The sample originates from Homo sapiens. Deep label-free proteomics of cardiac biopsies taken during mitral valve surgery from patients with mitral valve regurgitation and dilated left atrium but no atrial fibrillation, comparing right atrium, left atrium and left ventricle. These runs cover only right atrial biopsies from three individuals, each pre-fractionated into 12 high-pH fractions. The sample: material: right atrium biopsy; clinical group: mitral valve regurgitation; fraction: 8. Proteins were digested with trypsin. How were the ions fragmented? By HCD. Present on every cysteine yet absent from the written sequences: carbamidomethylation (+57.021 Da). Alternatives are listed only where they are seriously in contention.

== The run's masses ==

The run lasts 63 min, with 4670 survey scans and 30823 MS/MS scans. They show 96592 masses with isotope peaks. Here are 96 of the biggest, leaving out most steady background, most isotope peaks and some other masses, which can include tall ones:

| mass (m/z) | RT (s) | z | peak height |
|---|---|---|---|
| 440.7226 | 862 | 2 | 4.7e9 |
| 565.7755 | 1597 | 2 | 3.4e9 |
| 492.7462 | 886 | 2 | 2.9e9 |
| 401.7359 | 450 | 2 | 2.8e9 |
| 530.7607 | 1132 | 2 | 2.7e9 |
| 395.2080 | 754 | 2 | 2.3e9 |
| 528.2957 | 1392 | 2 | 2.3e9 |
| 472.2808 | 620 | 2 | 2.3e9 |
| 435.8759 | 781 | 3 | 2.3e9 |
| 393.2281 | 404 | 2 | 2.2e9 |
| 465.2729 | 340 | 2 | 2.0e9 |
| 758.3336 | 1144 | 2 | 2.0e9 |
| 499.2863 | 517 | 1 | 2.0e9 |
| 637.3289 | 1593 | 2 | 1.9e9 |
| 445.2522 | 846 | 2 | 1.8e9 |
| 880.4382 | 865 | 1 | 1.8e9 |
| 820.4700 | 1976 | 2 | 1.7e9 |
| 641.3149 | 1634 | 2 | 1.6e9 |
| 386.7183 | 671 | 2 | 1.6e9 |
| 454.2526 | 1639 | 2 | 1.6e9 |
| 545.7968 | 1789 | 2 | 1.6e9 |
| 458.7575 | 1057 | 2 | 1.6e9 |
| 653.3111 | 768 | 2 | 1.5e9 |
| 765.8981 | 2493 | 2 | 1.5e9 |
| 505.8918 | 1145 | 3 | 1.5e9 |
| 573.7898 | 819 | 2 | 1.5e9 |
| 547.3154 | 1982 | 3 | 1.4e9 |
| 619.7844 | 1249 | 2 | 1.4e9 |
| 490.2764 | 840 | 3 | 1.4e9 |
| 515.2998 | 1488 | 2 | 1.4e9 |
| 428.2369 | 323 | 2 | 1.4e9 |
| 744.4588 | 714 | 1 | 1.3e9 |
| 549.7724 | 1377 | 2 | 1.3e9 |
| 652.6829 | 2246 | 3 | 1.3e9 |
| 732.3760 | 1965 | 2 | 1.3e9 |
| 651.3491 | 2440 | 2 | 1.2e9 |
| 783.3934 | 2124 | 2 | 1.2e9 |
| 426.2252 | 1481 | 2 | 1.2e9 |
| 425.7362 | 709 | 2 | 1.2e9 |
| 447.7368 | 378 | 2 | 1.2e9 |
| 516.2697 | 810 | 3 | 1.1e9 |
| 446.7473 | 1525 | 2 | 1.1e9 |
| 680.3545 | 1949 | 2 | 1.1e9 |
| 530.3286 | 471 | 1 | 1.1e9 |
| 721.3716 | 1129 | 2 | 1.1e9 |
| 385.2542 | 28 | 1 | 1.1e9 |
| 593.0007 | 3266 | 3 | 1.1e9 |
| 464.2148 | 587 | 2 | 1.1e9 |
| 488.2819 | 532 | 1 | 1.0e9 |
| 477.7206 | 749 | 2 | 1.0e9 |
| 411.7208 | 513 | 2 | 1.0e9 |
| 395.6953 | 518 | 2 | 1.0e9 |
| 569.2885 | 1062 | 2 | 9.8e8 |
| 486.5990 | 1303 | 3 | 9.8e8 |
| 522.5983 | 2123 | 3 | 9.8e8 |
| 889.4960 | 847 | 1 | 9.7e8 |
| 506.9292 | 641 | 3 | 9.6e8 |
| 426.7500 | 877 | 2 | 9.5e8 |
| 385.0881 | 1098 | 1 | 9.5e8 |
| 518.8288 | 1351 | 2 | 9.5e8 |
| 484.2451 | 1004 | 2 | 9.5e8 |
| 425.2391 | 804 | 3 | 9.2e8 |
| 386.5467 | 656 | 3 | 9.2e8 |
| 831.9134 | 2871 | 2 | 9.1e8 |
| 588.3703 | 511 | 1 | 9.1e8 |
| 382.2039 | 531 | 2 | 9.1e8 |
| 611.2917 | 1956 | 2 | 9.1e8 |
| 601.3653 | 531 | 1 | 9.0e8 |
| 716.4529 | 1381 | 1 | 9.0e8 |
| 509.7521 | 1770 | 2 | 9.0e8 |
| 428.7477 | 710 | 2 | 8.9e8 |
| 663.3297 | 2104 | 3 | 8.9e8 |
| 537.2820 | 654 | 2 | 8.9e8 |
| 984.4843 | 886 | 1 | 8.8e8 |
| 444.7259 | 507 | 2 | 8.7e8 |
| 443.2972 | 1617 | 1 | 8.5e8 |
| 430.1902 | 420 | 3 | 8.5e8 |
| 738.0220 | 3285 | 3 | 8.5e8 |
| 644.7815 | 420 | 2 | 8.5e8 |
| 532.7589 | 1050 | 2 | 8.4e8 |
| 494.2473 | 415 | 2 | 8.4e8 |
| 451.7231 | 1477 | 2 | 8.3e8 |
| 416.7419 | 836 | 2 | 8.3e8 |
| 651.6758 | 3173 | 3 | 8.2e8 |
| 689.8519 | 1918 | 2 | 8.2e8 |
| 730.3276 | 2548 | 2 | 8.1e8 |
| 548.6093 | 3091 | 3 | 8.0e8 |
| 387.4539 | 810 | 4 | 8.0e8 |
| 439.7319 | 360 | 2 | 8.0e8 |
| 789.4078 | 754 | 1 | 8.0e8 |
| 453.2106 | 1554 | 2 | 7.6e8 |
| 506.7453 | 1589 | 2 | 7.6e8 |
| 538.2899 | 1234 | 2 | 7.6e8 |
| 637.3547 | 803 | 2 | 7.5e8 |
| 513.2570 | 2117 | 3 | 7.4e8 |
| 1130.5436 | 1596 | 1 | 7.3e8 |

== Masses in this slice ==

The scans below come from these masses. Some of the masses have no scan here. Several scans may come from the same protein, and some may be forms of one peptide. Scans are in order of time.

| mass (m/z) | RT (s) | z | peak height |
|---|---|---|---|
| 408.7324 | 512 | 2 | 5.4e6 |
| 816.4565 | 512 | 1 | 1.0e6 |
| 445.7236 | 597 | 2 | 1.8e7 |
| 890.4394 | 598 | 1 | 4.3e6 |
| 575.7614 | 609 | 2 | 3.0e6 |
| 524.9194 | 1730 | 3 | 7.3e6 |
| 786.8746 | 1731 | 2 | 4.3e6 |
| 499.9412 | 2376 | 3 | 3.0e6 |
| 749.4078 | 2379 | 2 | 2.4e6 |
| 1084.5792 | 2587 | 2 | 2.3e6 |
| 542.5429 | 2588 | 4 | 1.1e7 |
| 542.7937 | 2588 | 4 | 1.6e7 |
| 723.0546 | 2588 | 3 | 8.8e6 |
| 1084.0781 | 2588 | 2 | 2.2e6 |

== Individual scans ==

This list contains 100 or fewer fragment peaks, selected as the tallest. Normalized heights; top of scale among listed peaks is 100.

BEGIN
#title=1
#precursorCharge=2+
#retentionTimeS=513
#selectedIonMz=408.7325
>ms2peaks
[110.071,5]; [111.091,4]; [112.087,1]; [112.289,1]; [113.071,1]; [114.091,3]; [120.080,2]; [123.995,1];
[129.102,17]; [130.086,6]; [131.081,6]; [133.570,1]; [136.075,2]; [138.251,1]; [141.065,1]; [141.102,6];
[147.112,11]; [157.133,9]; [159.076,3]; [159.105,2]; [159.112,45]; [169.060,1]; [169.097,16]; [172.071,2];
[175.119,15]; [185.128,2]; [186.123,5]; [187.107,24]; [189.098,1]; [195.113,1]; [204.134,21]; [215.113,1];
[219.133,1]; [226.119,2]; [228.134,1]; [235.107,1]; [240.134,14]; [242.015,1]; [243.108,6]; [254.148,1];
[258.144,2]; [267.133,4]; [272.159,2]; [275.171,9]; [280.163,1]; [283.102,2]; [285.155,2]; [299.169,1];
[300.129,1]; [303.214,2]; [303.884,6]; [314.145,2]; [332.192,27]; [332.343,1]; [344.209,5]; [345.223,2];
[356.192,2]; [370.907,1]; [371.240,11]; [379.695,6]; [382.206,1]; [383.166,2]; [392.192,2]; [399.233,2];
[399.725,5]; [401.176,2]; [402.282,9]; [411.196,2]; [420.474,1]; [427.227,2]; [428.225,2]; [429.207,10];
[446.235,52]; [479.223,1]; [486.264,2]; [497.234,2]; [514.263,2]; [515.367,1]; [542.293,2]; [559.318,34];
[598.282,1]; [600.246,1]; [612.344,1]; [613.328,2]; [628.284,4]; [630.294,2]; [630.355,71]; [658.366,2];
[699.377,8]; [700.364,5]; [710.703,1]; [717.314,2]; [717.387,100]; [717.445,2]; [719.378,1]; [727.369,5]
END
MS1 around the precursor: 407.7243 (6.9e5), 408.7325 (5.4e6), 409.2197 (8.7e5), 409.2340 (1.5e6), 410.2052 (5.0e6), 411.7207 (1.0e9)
Fragment annotation:
* 147.112 = y1 +K
* 204.134 = y2 +G
* 275.171 = y3 +A
* 332.192 = y4 +G
* 446.235 = y5 +N
* 559.318 = y6 +I
* 280.163 = y6++
* 630.355 = y7 +A
* 717.387 = y8 +S
* 187.107 = b2 +VS
* 258.144 = b3 +A
* 542.293 = b6 +ING
* 613.328 = b7 +A
* 129.102 = y1-H2O
* 130.086 = y1-NH3
* 186.123 = y2-H2O
* 429.207 = y5-NH3
* 699.377 = y8-H2O
* 700.364 = y8-NH3
* 169.097 = b2-H2O
* 240.134 = b3-H2O
* 159.112 = a2
* 399.725 = parent-H2O++
* 131.081 = int. SA-CO
* 141.065 = int. SA-H2O
* 157.133 = int. AI-CO
* 159.076 = int. SA
* 172.071 = int. NG
* 185.128 = int. AI
* 228.134 = int. IN
* 243.108 = int. NGA
* 254.148 = int. SAI-H2O
* 272.159 = int. SAI
* 285.155 = int. ING
* 299.169 = int. AIN
* 300.129 = int. NGAG
* 356.192 = int. AING
Interpretation: VSAINGAGK (99%)

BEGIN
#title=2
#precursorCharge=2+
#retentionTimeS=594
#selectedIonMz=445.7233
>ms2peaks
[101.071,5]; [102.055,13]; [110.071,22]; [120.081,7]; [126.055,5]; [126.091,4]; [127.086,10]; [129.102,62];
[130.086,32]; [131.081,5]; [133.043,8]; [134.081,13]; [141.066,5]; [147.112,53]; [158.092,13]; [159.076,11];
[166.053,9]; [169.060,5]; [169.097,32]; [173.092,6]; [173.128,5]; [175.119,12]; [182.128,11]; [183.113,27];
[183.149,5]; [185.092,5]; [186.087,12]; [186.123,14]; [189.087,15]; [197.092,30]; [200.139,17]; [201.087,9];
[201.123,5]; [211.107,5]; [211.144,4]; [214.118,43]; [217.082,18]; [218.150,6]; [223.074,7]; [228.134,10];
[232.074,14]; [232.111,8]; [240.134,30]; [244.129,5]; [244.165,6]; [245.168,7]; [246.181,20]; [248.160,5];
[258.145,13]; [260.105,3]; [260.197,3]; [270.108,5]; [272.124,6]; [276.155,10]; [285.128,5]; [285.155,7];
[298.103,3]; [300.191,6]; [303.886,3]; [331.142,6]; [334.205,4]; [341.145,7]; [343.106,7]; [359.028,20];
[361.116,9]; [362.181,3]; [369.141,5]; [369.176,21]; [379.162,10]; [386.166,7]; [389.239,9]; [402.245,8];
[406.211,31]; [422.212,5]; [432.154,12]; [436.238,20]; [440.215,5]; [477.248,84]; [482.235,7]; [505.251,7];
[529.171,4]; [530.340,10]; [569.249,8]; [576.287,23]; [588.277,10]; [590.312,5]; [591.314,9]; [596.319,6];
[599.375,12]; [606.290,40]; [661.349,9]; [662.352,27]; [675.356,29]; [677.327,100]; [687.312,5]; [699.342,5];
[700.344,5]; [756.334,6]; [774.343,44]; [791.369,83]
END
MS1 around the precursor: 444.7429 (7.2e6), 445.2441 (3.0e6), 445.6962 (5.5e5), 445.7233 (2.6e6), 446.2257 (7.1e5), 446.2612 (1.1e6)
Fragment annotation:
* 147.112 = y1 +K
* 246.181 = y2 +V
* 406.211 = y3 +C
* 477.248 = y4 +A
* 606.290 = y5 +E
* 677.327 = y6 +A
* 791.369 = y7 +N
* 214.118 = b2 +VN
* 285.155 = b3 +A
* 129.102 = y1-H2O
* 130.086 = y1-NH3
* 588.277 = y5-H2O
* 774.343 = y7-NH3
* 197.092 = b2-NH3
* 186.123 = a2
* 158.092 = int. NA-CO
* 173.092 = int. AE-CO
* 186.087 = int. NA
* 201.087 = int. AE
* 232.074 = int. AC
* 232.111 = int. CV-CO
* 260.105 = int. CV
* 272.124 = int. AEA
* 331.142 = int. ACV
* 343.106 = int. EAC-H2O
* 361.116 = int. EAC
* 386.166 = int. NAEA
* 432.154 = int. AEAC
* 102.055 = E immonium
* 133.043 = C(cam) immonium
Interpretation: VNAEACVK (99%)

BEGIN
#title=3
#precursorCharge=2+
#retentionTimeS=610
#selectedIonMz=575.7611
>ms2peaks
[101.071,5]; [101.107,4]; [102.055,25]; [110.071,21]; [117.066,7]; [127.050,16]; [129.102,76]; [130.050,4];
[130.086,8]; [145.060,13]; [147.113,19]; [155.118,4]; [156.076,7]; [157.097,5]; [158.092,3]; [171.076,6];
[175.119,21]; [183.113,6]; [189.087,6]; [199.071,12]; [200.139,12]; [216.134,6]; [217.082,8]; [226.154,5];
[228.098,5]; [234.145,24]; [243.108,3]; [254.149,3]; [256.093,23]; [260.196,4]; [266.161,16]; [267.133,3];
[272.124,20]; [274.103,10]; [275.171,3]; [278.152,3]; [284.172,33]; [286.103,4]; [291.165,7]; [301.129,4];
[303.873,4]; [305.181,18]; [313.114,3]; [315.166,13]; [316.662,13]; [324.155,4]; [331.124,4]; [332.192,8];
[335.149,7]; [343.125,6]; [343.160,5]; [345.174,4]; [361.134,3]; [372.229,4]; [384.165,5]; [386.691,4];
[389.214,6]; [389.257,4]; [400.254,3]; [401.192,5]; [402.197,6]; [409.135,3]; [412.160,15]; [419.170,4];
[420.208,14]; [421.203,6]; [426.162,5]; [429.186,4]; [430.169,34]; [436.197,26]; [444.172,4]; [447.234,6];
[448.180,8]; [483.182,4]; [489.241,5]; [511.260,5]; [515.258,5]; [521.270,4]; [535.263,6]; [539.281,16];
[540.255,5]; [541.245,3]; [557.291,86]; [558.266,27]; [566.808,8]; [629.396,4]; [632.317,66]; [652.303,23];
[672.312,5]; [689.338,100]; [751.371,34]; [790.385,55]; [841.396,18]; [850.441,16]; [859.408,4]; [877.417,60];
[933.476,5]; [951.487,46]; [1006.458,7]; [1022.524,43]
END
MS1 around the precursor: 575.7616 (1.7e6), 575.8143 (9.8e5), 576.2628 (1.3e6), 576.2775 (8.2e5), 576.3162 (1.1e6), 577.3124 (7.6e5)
Fragment annotation:
* 175.119 = y1 +R
* 335.149 = y2 +C
* 436.197 = y3 +T
* 535.263 = y4 +V
* 632.317 = y5 +P
* 316.662 = y5++
* 689.338 = y6 +G
* 345.174 = y6++
* 790.385 = y7 +T
* 877.417 = y8 +S
* 1006.458 = y9 +E
* 145.060 = b2 +GS
* 274.103 = b3 +E
* 361.134 = b4 +S
* 158.092 = y1-NH3
* 419.170 = y3-NH3
* 672.312 = y6-NH3
* 386.691 = y7-H2O++
* 859.408 = y8-H2O
* 127.050 = b2-H2O
* 256.093 = b3-H2O
* 343.125 = b4-H2O
* 444.172 = b5-H2O
* 117.066 = a2
* 254.149 = int. GPV
* 343.160 = int. STGP
* 102.055 = E immonium
Interpretation: GSESTGPVTCR (99%)

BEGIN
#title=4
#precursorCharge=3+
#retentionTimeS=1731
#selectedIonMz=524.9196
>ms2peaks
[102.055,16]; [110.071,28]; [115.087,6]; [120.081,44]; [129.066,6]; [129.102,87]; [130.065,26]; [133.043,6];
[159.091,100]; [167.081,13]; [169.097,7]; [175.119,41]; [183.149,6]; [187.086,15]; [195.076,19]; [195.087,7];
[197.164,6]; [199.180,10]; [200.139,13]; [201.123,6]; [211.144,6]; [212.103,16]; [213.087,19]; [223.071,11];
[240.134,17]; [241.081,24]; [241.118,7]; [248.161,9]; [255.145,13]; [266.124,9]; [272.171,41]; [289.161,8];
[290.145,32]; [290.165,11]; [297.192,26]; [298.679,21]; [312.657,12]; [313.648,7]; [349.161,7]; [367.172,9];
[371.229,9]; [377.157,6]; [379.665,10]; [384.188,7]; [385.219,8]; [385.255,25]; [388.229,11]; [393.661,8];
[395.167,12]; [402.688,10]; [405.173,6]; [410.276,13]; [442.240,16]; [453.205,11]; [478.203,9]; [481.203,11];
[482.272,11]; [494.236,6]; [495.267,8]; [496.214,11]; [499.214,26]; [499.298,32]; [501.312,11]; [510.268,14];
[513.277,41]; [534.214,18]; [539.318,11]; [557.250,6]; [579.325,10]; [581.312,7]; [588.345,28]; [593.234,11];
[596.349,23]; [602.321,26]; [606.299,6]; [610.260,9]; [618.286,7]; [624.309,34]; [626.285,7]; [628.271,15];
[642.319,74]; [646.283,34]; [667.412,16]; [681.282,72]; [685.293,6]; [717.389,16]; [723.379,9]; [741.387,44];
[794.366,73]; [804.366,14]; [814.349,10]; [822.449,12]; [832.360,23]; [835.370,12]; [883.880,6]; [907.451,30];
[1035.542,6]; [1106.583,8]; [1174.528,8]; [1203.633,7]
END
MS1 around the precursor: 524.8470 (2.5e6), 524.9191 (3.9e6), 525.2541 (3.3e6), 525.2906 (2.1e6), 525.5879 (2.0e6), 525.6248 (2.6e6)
Fragment annotation:
* 248.161 = y2 +TK
* 385.219 = y3 +H
* 442.240 = y4 +G
* 513.277 = y5 +A
* 642.319 = y6 +E
* 741.387 = y7 +V
* 240.134 = b2 +[Gln->pyro-Glu]-QK
* 384.188 = b4 +GS
* 499.214 = b5 +D
* 646.283 = b6 +F
* 832.360 = b7 +W
* 129.102 = y1-H2O
* 495.267 = y5-H2O
* 624.309 = y6-H2O
* 312.657 = y6-H2O++
* 723.379 = y7-H2O
* 481.203 = b5-H2O
* 628.271 = b6-H2O
* 814.349 = b7-H2O
* 557.250 = b10-H2O++
* 618.286 = a6
* 804.366 = a7
* 266.124 = int. AGH
* 367.172 = int. AGHT
* 395.167 = int. EAGH
* 102.055 = E immonium
* 110.071 = H immonium
* 120.081 = F immonium
* 159.091 = W immonium
Interpretation: [Gln->pyro-Glu]-QKGSDFWVEAGHTK (99%)

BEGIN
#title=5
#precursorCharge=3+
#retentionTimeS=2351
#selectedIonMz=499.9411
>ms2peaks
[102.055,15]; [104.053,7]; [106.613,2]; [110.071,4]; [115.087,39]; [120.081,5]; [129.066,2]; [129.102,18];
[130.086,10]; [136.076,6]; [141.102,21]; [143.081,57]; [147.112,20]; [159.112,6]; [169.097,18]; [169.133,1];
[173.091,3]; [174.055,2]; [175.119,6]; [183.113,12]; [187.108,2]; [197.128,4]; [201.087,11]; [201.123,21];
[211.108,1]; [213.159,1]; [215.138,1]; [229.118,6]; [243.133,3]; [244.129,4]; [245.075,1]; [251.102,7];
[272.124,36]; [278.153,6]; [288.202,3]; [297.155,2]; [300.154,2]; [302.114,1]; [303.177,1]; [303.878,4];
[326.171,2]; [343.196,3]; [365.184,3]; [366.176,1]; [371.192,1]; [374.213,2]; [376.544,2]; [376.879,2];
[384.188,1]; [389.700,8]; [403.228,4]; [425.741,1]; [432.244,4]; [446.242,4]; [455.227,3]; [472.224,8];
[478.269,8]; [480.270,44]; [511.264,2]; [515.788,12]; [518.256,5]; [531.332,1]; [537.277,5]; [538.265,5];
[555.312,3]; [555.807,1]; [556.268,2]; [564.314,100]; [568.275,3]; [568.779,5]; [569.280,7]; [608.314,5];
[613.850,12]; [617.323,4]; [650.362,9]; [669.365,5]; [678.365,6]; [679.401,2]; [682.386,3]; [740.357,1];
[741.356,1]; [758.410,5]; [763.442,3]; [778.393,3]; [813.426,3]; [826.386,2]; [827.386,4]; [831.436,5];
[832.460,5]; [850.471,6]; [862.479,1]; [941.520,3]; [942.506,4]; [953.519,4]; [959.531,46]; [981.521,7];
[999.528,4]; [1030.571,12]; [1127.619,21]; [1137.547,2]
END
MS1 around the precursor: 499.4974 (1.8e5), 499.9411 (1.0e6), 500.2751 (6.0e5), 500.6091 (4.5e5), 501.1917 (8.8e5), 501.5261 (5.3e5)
Fragment annotation:
* 147.112 = y1 +K
* 278.153 = y2 +M
* 365.184 = y3 +S
* 478.269 = y4 +L
* 862.479 = y7 +IRD
* 959.531 = y8 +P
* 480.270 = y8++
* 1030.571 = y9 +A
* 515.788 = y9++
* 1127.619 = y10 +P
* 564.314 = y10++
* 613.850 = y11++ +V
* 678.365 = y12++ +E
* 143.081 = b2 +AA
* 272.124 = b3 +E
* 371.192 = b4 +V
* 129.102 = y1-H2O
* 130.086 = y1-NH3
* 941.520 = y8-H2O
* 942.506 = y8-NH3
* 555.312 = y10-H2O++
* 555.807 = y10-NH3++
* 669.365 = y12-H2O++
* 115.087 = a2
* 244.129 = a3
* 343.196 = a4
* 141.102 = int. PA-CO
* 169.097 = int. PA
* 169.133 = int. VP-CO
* 173.091 = int. AE-CO
* 183.113 = int. LS-H2O
* 197.128 = int. VP
* 201.087 = int. AE
* 201.123 = int. LS
* 211.108 = int. EV-H2O
* 229.118 = int. EV
* 300.154 = int. AEV
* 326.171 = int. EVP
* 650.362 = int. PAPIRD
* 682.386 = int. PIRDLS
* 102.055 = E immonium
* 104.053 = M immonium
Interpretation: AAEVPAPIRDLSMK (99%)

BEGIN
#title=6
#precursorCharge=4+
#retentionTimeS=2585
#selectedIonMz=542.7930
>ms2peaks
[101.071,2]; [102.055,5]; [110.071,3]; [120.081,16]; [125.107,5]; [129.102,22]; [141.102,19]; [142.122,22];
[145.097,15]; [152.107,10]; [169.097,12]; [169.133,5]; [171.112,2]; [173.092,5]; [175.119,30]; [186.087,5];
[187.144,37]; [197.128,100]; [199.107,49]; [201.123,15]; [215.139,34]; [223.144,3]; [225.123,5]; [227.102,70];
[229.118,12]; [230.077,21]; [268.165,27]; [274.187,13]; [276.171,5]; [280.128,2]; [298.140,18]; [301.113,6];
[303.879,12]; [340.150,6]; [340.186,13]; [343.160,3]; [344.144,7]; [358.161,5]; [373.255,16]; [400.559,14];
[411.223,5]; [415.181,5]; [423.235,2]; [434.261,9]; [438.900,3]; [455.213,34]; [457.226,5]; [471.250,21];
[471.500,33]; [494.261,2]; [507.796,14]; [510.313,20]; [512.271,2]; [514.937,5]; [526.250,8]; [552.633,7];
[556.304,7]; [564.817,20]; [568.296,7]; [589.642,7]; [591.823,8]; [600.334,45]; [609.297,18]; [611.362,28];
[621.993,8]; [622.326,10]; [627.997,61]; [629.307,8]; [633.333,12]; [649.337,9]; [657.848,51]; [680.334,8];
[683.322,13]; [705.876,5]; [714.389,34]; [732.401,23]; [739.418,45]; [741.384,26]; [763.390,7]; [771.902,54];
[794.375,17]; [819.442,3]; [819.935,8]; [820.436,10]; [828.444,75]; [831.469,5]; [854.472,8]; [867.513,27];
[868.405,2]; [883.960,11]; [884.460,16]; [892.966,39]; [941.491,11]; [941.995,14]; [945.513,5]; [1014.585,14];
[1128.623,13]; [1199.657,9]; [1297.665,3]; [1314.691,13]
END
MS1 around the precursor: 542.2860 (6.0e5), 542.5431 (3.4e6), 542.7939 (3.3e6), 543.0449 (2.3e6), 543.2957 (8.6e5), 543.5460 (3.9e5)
Fragment annotation:
* 175.119 = y1 +R
* 274.187 = y2 +V
* 373.255 = y3 +V
* 510.313 = y4 +H
* 611.362 = y5 +T
* 739.418 = y6 +Q
* 867.513 = y7 +K
* 434.261 = y7++
* 1014.585 = y8 +F
* 507.796 = y8++
* 1128.623 = y9 +N
* 564.817 = y9++
* 1199.657 = y10 +A
* 600.334 = y10++
* 400.559 = y10+++
* 1314.691 = y11 +D
* 657.848 = y11++
* 438.900 = y11+++
* 714.389 = y12++ +I
* 771.902 = y13++ +D
* 514.937 = y13+++
* 828.444 = y14++ +L
* 552.633 = y14+++
* 892.966 = y15++ +E
* 941.491 = y16++ +P
* 627.997 = y16+++
* 471.250 = y16++++
* 215.139 = b2 +LT
* 512.271 = b5 +APE
* 556.304 = y9-NH3++
* 591.823 = y10-NH3++
* 1297.665 = y11-NH3
* 649.337 = y11-NH3++
* 763.390 = y13-NH3++
* 819.442 = y14-H2O++
* 819.935 = y14-NH3++
* 883.960 = y15-H2O++
* 884.460 = y15-NH3++
* 197.128 = b2-H2O
* 268.165 = b3-H2O
* 494.261 = b5-H2O
* 187.144 = a2
* 141.102 = int. AP-CO
* 145.097 = int. TA-CO
* 169.097 = int. AP
* 173.092 = int. TA
* 186.087 = int. AN
* 199.107 = int. PE-CO
* 201.123 = int. LD-CO
* 227.102 = int. PE
* 229.118 = int. LD
* 276.171 = int. FK
* 280.128 = int. APE-H2O
* 298.140 = int. APE
* 301.113 = int. DAN
* 340.150 = int. ELD-H2O
* 340.186 = int. PEL
* 344.144 = int. DID
* 358.161 = int. ELD
* 411.223 = int. APEL
* 415.181 = int. DIDA
* 455.213 = int. PELD
* 457.226 = int. LDID
* 568.296 = int. PELDI
* 683.322 = int. PELDID
* 101.071 = Q immonium
* 102.055 = E immonium
* 110.071 = H immonium
* 120.081 = F immonium
* 471.500 = y16++++ isotope
* 820.436 = y14-NH3++ isotope
* 941.995 = y16++ isotope
Interpretation: LTAPELDIDANFKQTHVVR selected as M+1 (99%)

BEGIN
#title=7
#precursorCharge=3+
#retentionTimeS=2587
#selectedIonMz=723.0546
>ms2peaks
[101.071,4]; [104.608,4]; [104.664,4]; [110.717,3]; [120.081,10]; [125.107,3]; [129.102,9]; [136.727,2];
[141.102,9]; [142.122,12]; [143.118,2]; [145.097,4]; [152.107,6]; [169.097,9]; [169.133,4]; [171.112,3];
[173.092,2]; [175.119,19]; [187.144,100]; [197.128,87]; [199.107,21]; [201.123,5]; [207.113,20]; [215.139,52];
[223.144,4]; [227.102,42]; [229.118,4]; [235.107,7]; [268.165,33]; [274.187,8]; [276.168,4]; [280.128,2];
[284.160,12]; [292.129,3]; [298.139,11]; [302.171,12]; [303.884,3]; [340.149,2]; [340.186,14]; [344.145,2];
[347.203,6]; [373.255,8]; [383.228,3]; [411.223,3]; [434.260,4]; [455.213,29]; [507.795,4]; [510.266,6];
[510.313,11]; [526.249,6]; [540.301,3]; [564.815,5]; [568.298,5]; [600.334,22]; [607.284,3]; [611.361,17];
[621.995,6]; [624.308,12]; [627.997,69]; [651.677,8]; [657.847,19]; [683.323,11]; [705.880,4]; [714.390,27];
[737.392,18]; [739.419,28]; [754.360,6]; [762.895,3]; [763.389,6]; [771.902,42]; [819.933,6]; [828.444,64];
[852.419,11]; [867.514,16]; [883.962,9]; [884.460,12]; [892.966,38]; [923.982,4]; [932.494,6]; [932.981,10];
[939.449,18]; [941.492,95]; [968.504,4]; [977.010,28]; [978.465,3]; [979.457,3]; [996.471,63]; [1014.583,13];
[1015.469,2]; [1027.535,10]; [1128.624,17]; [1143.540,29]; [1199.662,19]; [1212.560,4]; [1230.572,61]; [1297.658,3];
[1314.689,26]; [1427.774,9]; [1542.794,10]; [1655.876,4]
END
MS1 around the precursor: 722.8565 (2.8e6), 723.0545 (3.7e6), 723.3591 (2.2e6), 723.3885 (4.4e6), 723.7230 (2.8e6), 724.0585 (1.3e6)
Fragment annotation:
* 175.119 = y1 +R
* 274.187 = y2 +V
* 373.255 = y3 +V
* 510.313 = y4 +H
* 611.361 = y5 +T
* 739.419 = y6 +Q
* 867.514 = y7 +K
* 434.260 = y7++
* 1014.583 = y8 +F
* 507.795 = y8++
* 1128.624 = y9 +N
* 564.815 = y9++
* 1199.662 = y10 +A
* 600.334 = y10++
* 1314.689 = y11 +D
* 657.847 = y11++
* 1427.774 = y12 +I
* 714.390 = y12++
* 1542.794 = y13 +D
* 771.902 = y13++
* 1655.876 = y14 +L
* 828.444 = y14++
* 892.966 = y15++ +E
* 941.492 = y16++ +P
* 627.997 = y16+++
* 977.010 = y17++ +A
* 651.677 = y17+++
* 1027.535 = y18++ +T
* 215.139 = b2 +LT
* 383.228 = b4 +AP
* 1297.658 = y11-NH3
* 762.895 = y13-H2O++
* 763.389 = y13-NH3++
* 819.933 = y14-NH3++
* 883.962 = y15-H2O++
* 884.460 = y15-NH3++
* 932.494 = y16-H2O++
* 932.981 = y16-NH3++
* 197.128 = b2-H2O
* 268.165 = b3-H2O
* 187.144 = a2
* 141.102 = int. AP-CO
* 145.097 = int. TA-CO
* 169.097 = int. AP
* 173.092 = int. TA
* 199.107 = int. PE-CO
* 201.123 = int. LD-CO
* 227.102 = int. PE
* 229.118 = int. LD
* 280.128 = int. APE-H2O
* 298.139 = int. APE
* 340.186 = int. PEL
* 344.145 = int. DID
* 411.223 = int. APEL
* 455.213 = int. PELD
* 568.298 = int. PELDI
* 683.323 = int. PELDID
* 101.071 = Q immonium
* 120.081 = F immonium
Interpretation: LTAPELDIDANFKQTHVVR (99%)
Probable second peptide in the scan: TLSFGSDLNYATR, 2+, precursor 722.86. Ions: y2 276.168, b3 302.171, y3 347.203, y4 510.266, y5 624.308, y6 737.392, y7 852.419, y8 939.449, y9 996.471, y10 1143.540, y11 1230.572

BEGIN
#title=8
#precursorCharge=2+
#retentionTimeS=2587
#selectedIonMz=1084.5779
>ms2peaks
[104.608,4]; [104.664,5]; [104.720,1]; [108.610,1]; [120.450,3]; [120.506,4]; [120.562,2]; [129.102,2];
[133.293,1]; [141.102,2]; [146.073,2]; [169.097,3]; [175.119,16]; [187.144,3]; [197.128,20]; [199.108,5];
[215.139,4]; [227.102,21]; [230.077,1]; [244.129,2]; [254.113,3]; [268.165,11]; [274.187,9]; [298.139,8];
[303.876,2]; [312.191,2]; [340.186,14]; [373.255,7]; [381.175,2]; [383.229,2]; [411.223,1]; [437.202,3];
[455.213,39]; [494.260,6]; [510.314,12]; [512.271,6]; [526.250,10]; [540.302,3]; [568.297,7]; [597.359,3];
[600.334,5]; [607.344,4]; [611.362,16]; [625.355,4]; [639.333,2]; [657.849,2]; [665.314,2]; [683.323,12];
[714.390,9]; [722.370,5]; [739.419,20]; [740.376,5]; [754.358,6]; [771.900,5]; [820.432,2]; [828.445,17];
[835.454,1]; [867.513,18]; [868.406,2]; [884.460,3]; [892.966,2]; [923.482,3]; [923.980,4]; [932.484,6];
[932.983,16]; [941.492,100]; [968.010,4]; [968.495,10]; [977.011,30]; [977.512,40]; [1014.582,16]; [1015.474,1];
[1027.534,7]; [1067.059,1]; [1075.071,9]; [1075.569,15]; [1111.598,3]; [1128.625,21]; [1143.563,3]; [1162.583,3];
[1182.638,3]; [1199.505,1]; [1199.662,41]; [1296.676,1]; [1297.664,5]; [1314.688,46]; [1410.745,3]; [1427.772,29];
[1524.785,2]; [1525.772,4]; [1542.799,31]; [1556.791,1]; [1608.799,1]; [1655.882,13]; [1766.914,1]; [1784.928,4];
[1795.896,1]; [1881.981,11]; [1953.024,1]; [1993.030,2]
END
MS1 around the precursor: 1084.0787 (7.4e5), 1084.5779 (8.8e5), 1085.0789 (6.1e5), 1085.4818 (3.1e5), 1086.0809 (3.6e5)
Fragment annotation:
* 175.119 = y1 +R
* 274.187 = y2 +V
* 373.255 = y3 +V
* 510.314 = y4 +H
* 611.362 = y5 +T
* 739.419 = y6 +Q
* 867.513 = y7 +K
* 1014.582 = y8 +F
* 1128.625 = y9 +N
* 1199.662 = y10 +A
* 600.334 = y10++
* 1314.688 = y11 +D
* 657.849 = y11++
* 1427.772 = y12 +I
* 714.390 = y12++
* 1542.799 = y13 +D
* 771.900 = y13++
* 1655.882 = y14 +L
* 828.445 = y14++
* 1784.928 = y15 +E
* 892.966 = y15++
* 1881.981 = y16 +P
* 941.492 = y16++
* 1953.024 = y17 +A
* 977.011 = y17++
* 1027.534 = y18++ +T
* 215.139 = b2 +LT
* 383.229 = b4 +AP
* 512.271 = b5 +E
* 625.355 = b6 +L
* 740.376 = b7 +D
* 968.495 = b9 +ID
* 1556.791 = b14
* 1993.030 = b18
* 1111.598 = y9-NH3
* 1182.638 = y10-NH3
* 1296.676 = y11-H2O
* 1297.664 = y11-NH3
* 1524.785 = y13-H2O
* 1525.772 = y13-NH3
* 1766.914 = y15-H2O
* 884.460 = y15-NH3++
* 932.484 = y16-H2O++
* 932.983 = y16-NH3++
* 968.010 = y17-H2O++
* 197.128 = b2-H2O
* 268.165 = b3-H2O
* 494.260 = b5-H2O
* 607.344 = b6-H2O
* 722.370 = b7-H2O
* 835.454 = b8-H2O
* 187.144 = a2
* 597.359 = a6
* 1075.071 = parent-H2O++
* 1075.569 = parent-NH3++
* 141.102 = int. AP-CO
* 169.097 = int. AP
* 199.108 = int. PE-CO
* 227.102 = int. PE
* 298.139 = int. APE
* 340.186 = int. PEL
* 411.223 = int. APEL
* 455.213 = int. PELD
* 568.297 = int. PELDI
* 683.323 = int. PELDID
* 977.512 = y17++ isotope
Interpretation: LTAPELDIDANFKQTHVVR selected as M+1 (99%)

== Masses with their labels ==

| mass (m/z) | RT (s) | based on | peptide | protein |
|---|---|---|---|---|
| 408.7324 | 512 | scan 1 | VSAINGAGK | TTN |
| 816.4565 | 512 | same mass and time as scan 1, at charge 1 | VSAINGAGK | TTN |
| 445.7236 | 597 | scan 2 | VNAEACVK | TTN |
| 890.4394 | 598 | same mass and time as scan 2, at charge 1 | VNAEACVK | TTN |
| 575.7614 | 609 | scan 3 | GSESTGPVTCR | TTN |
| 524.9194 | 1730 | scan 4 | [Gln->pyro-Glu]-QKGSDFWVEAGHTK | TTN |
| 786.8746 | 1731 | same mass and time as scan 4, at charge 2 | [Gln->pyro-Glu]-QKGSDFWVEAGHTK | TTN |
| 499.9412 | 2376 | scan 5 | AAEVPAPIRDLSMK | TTN |
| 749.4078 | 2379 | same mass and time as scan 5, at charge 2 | AAEVPAPIRDLSMK | TTN |
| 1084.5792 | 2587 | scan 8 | LTAPELDIDANFKQTHVVR selected as M+1 | TTN |
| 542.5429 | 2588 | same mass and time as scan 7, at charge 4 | LTAPELDIDANFKQTHVVR | TTN |
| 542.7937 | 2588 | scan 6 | LTAPELDIDANFKQTHVVR selected as M+1 | TTN |
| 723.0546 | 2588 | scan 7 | LTAPELDIDANFKQTHVVR | TTN |
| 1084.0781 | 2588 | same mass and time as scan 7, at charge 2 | LTAPELDIDANFKQTHVVR | TTN |

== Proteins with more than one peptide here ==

- Scans 1, 2, 3, 4, 5, 6, 7 and 8: 6 peptides of Titin (TTN, Q8WZ42). These scans cover residues 28386-28399, 29230-29237, 29255-29263, 29279-29297, 29513-29526 and 29955-29965 of its 34350 residues.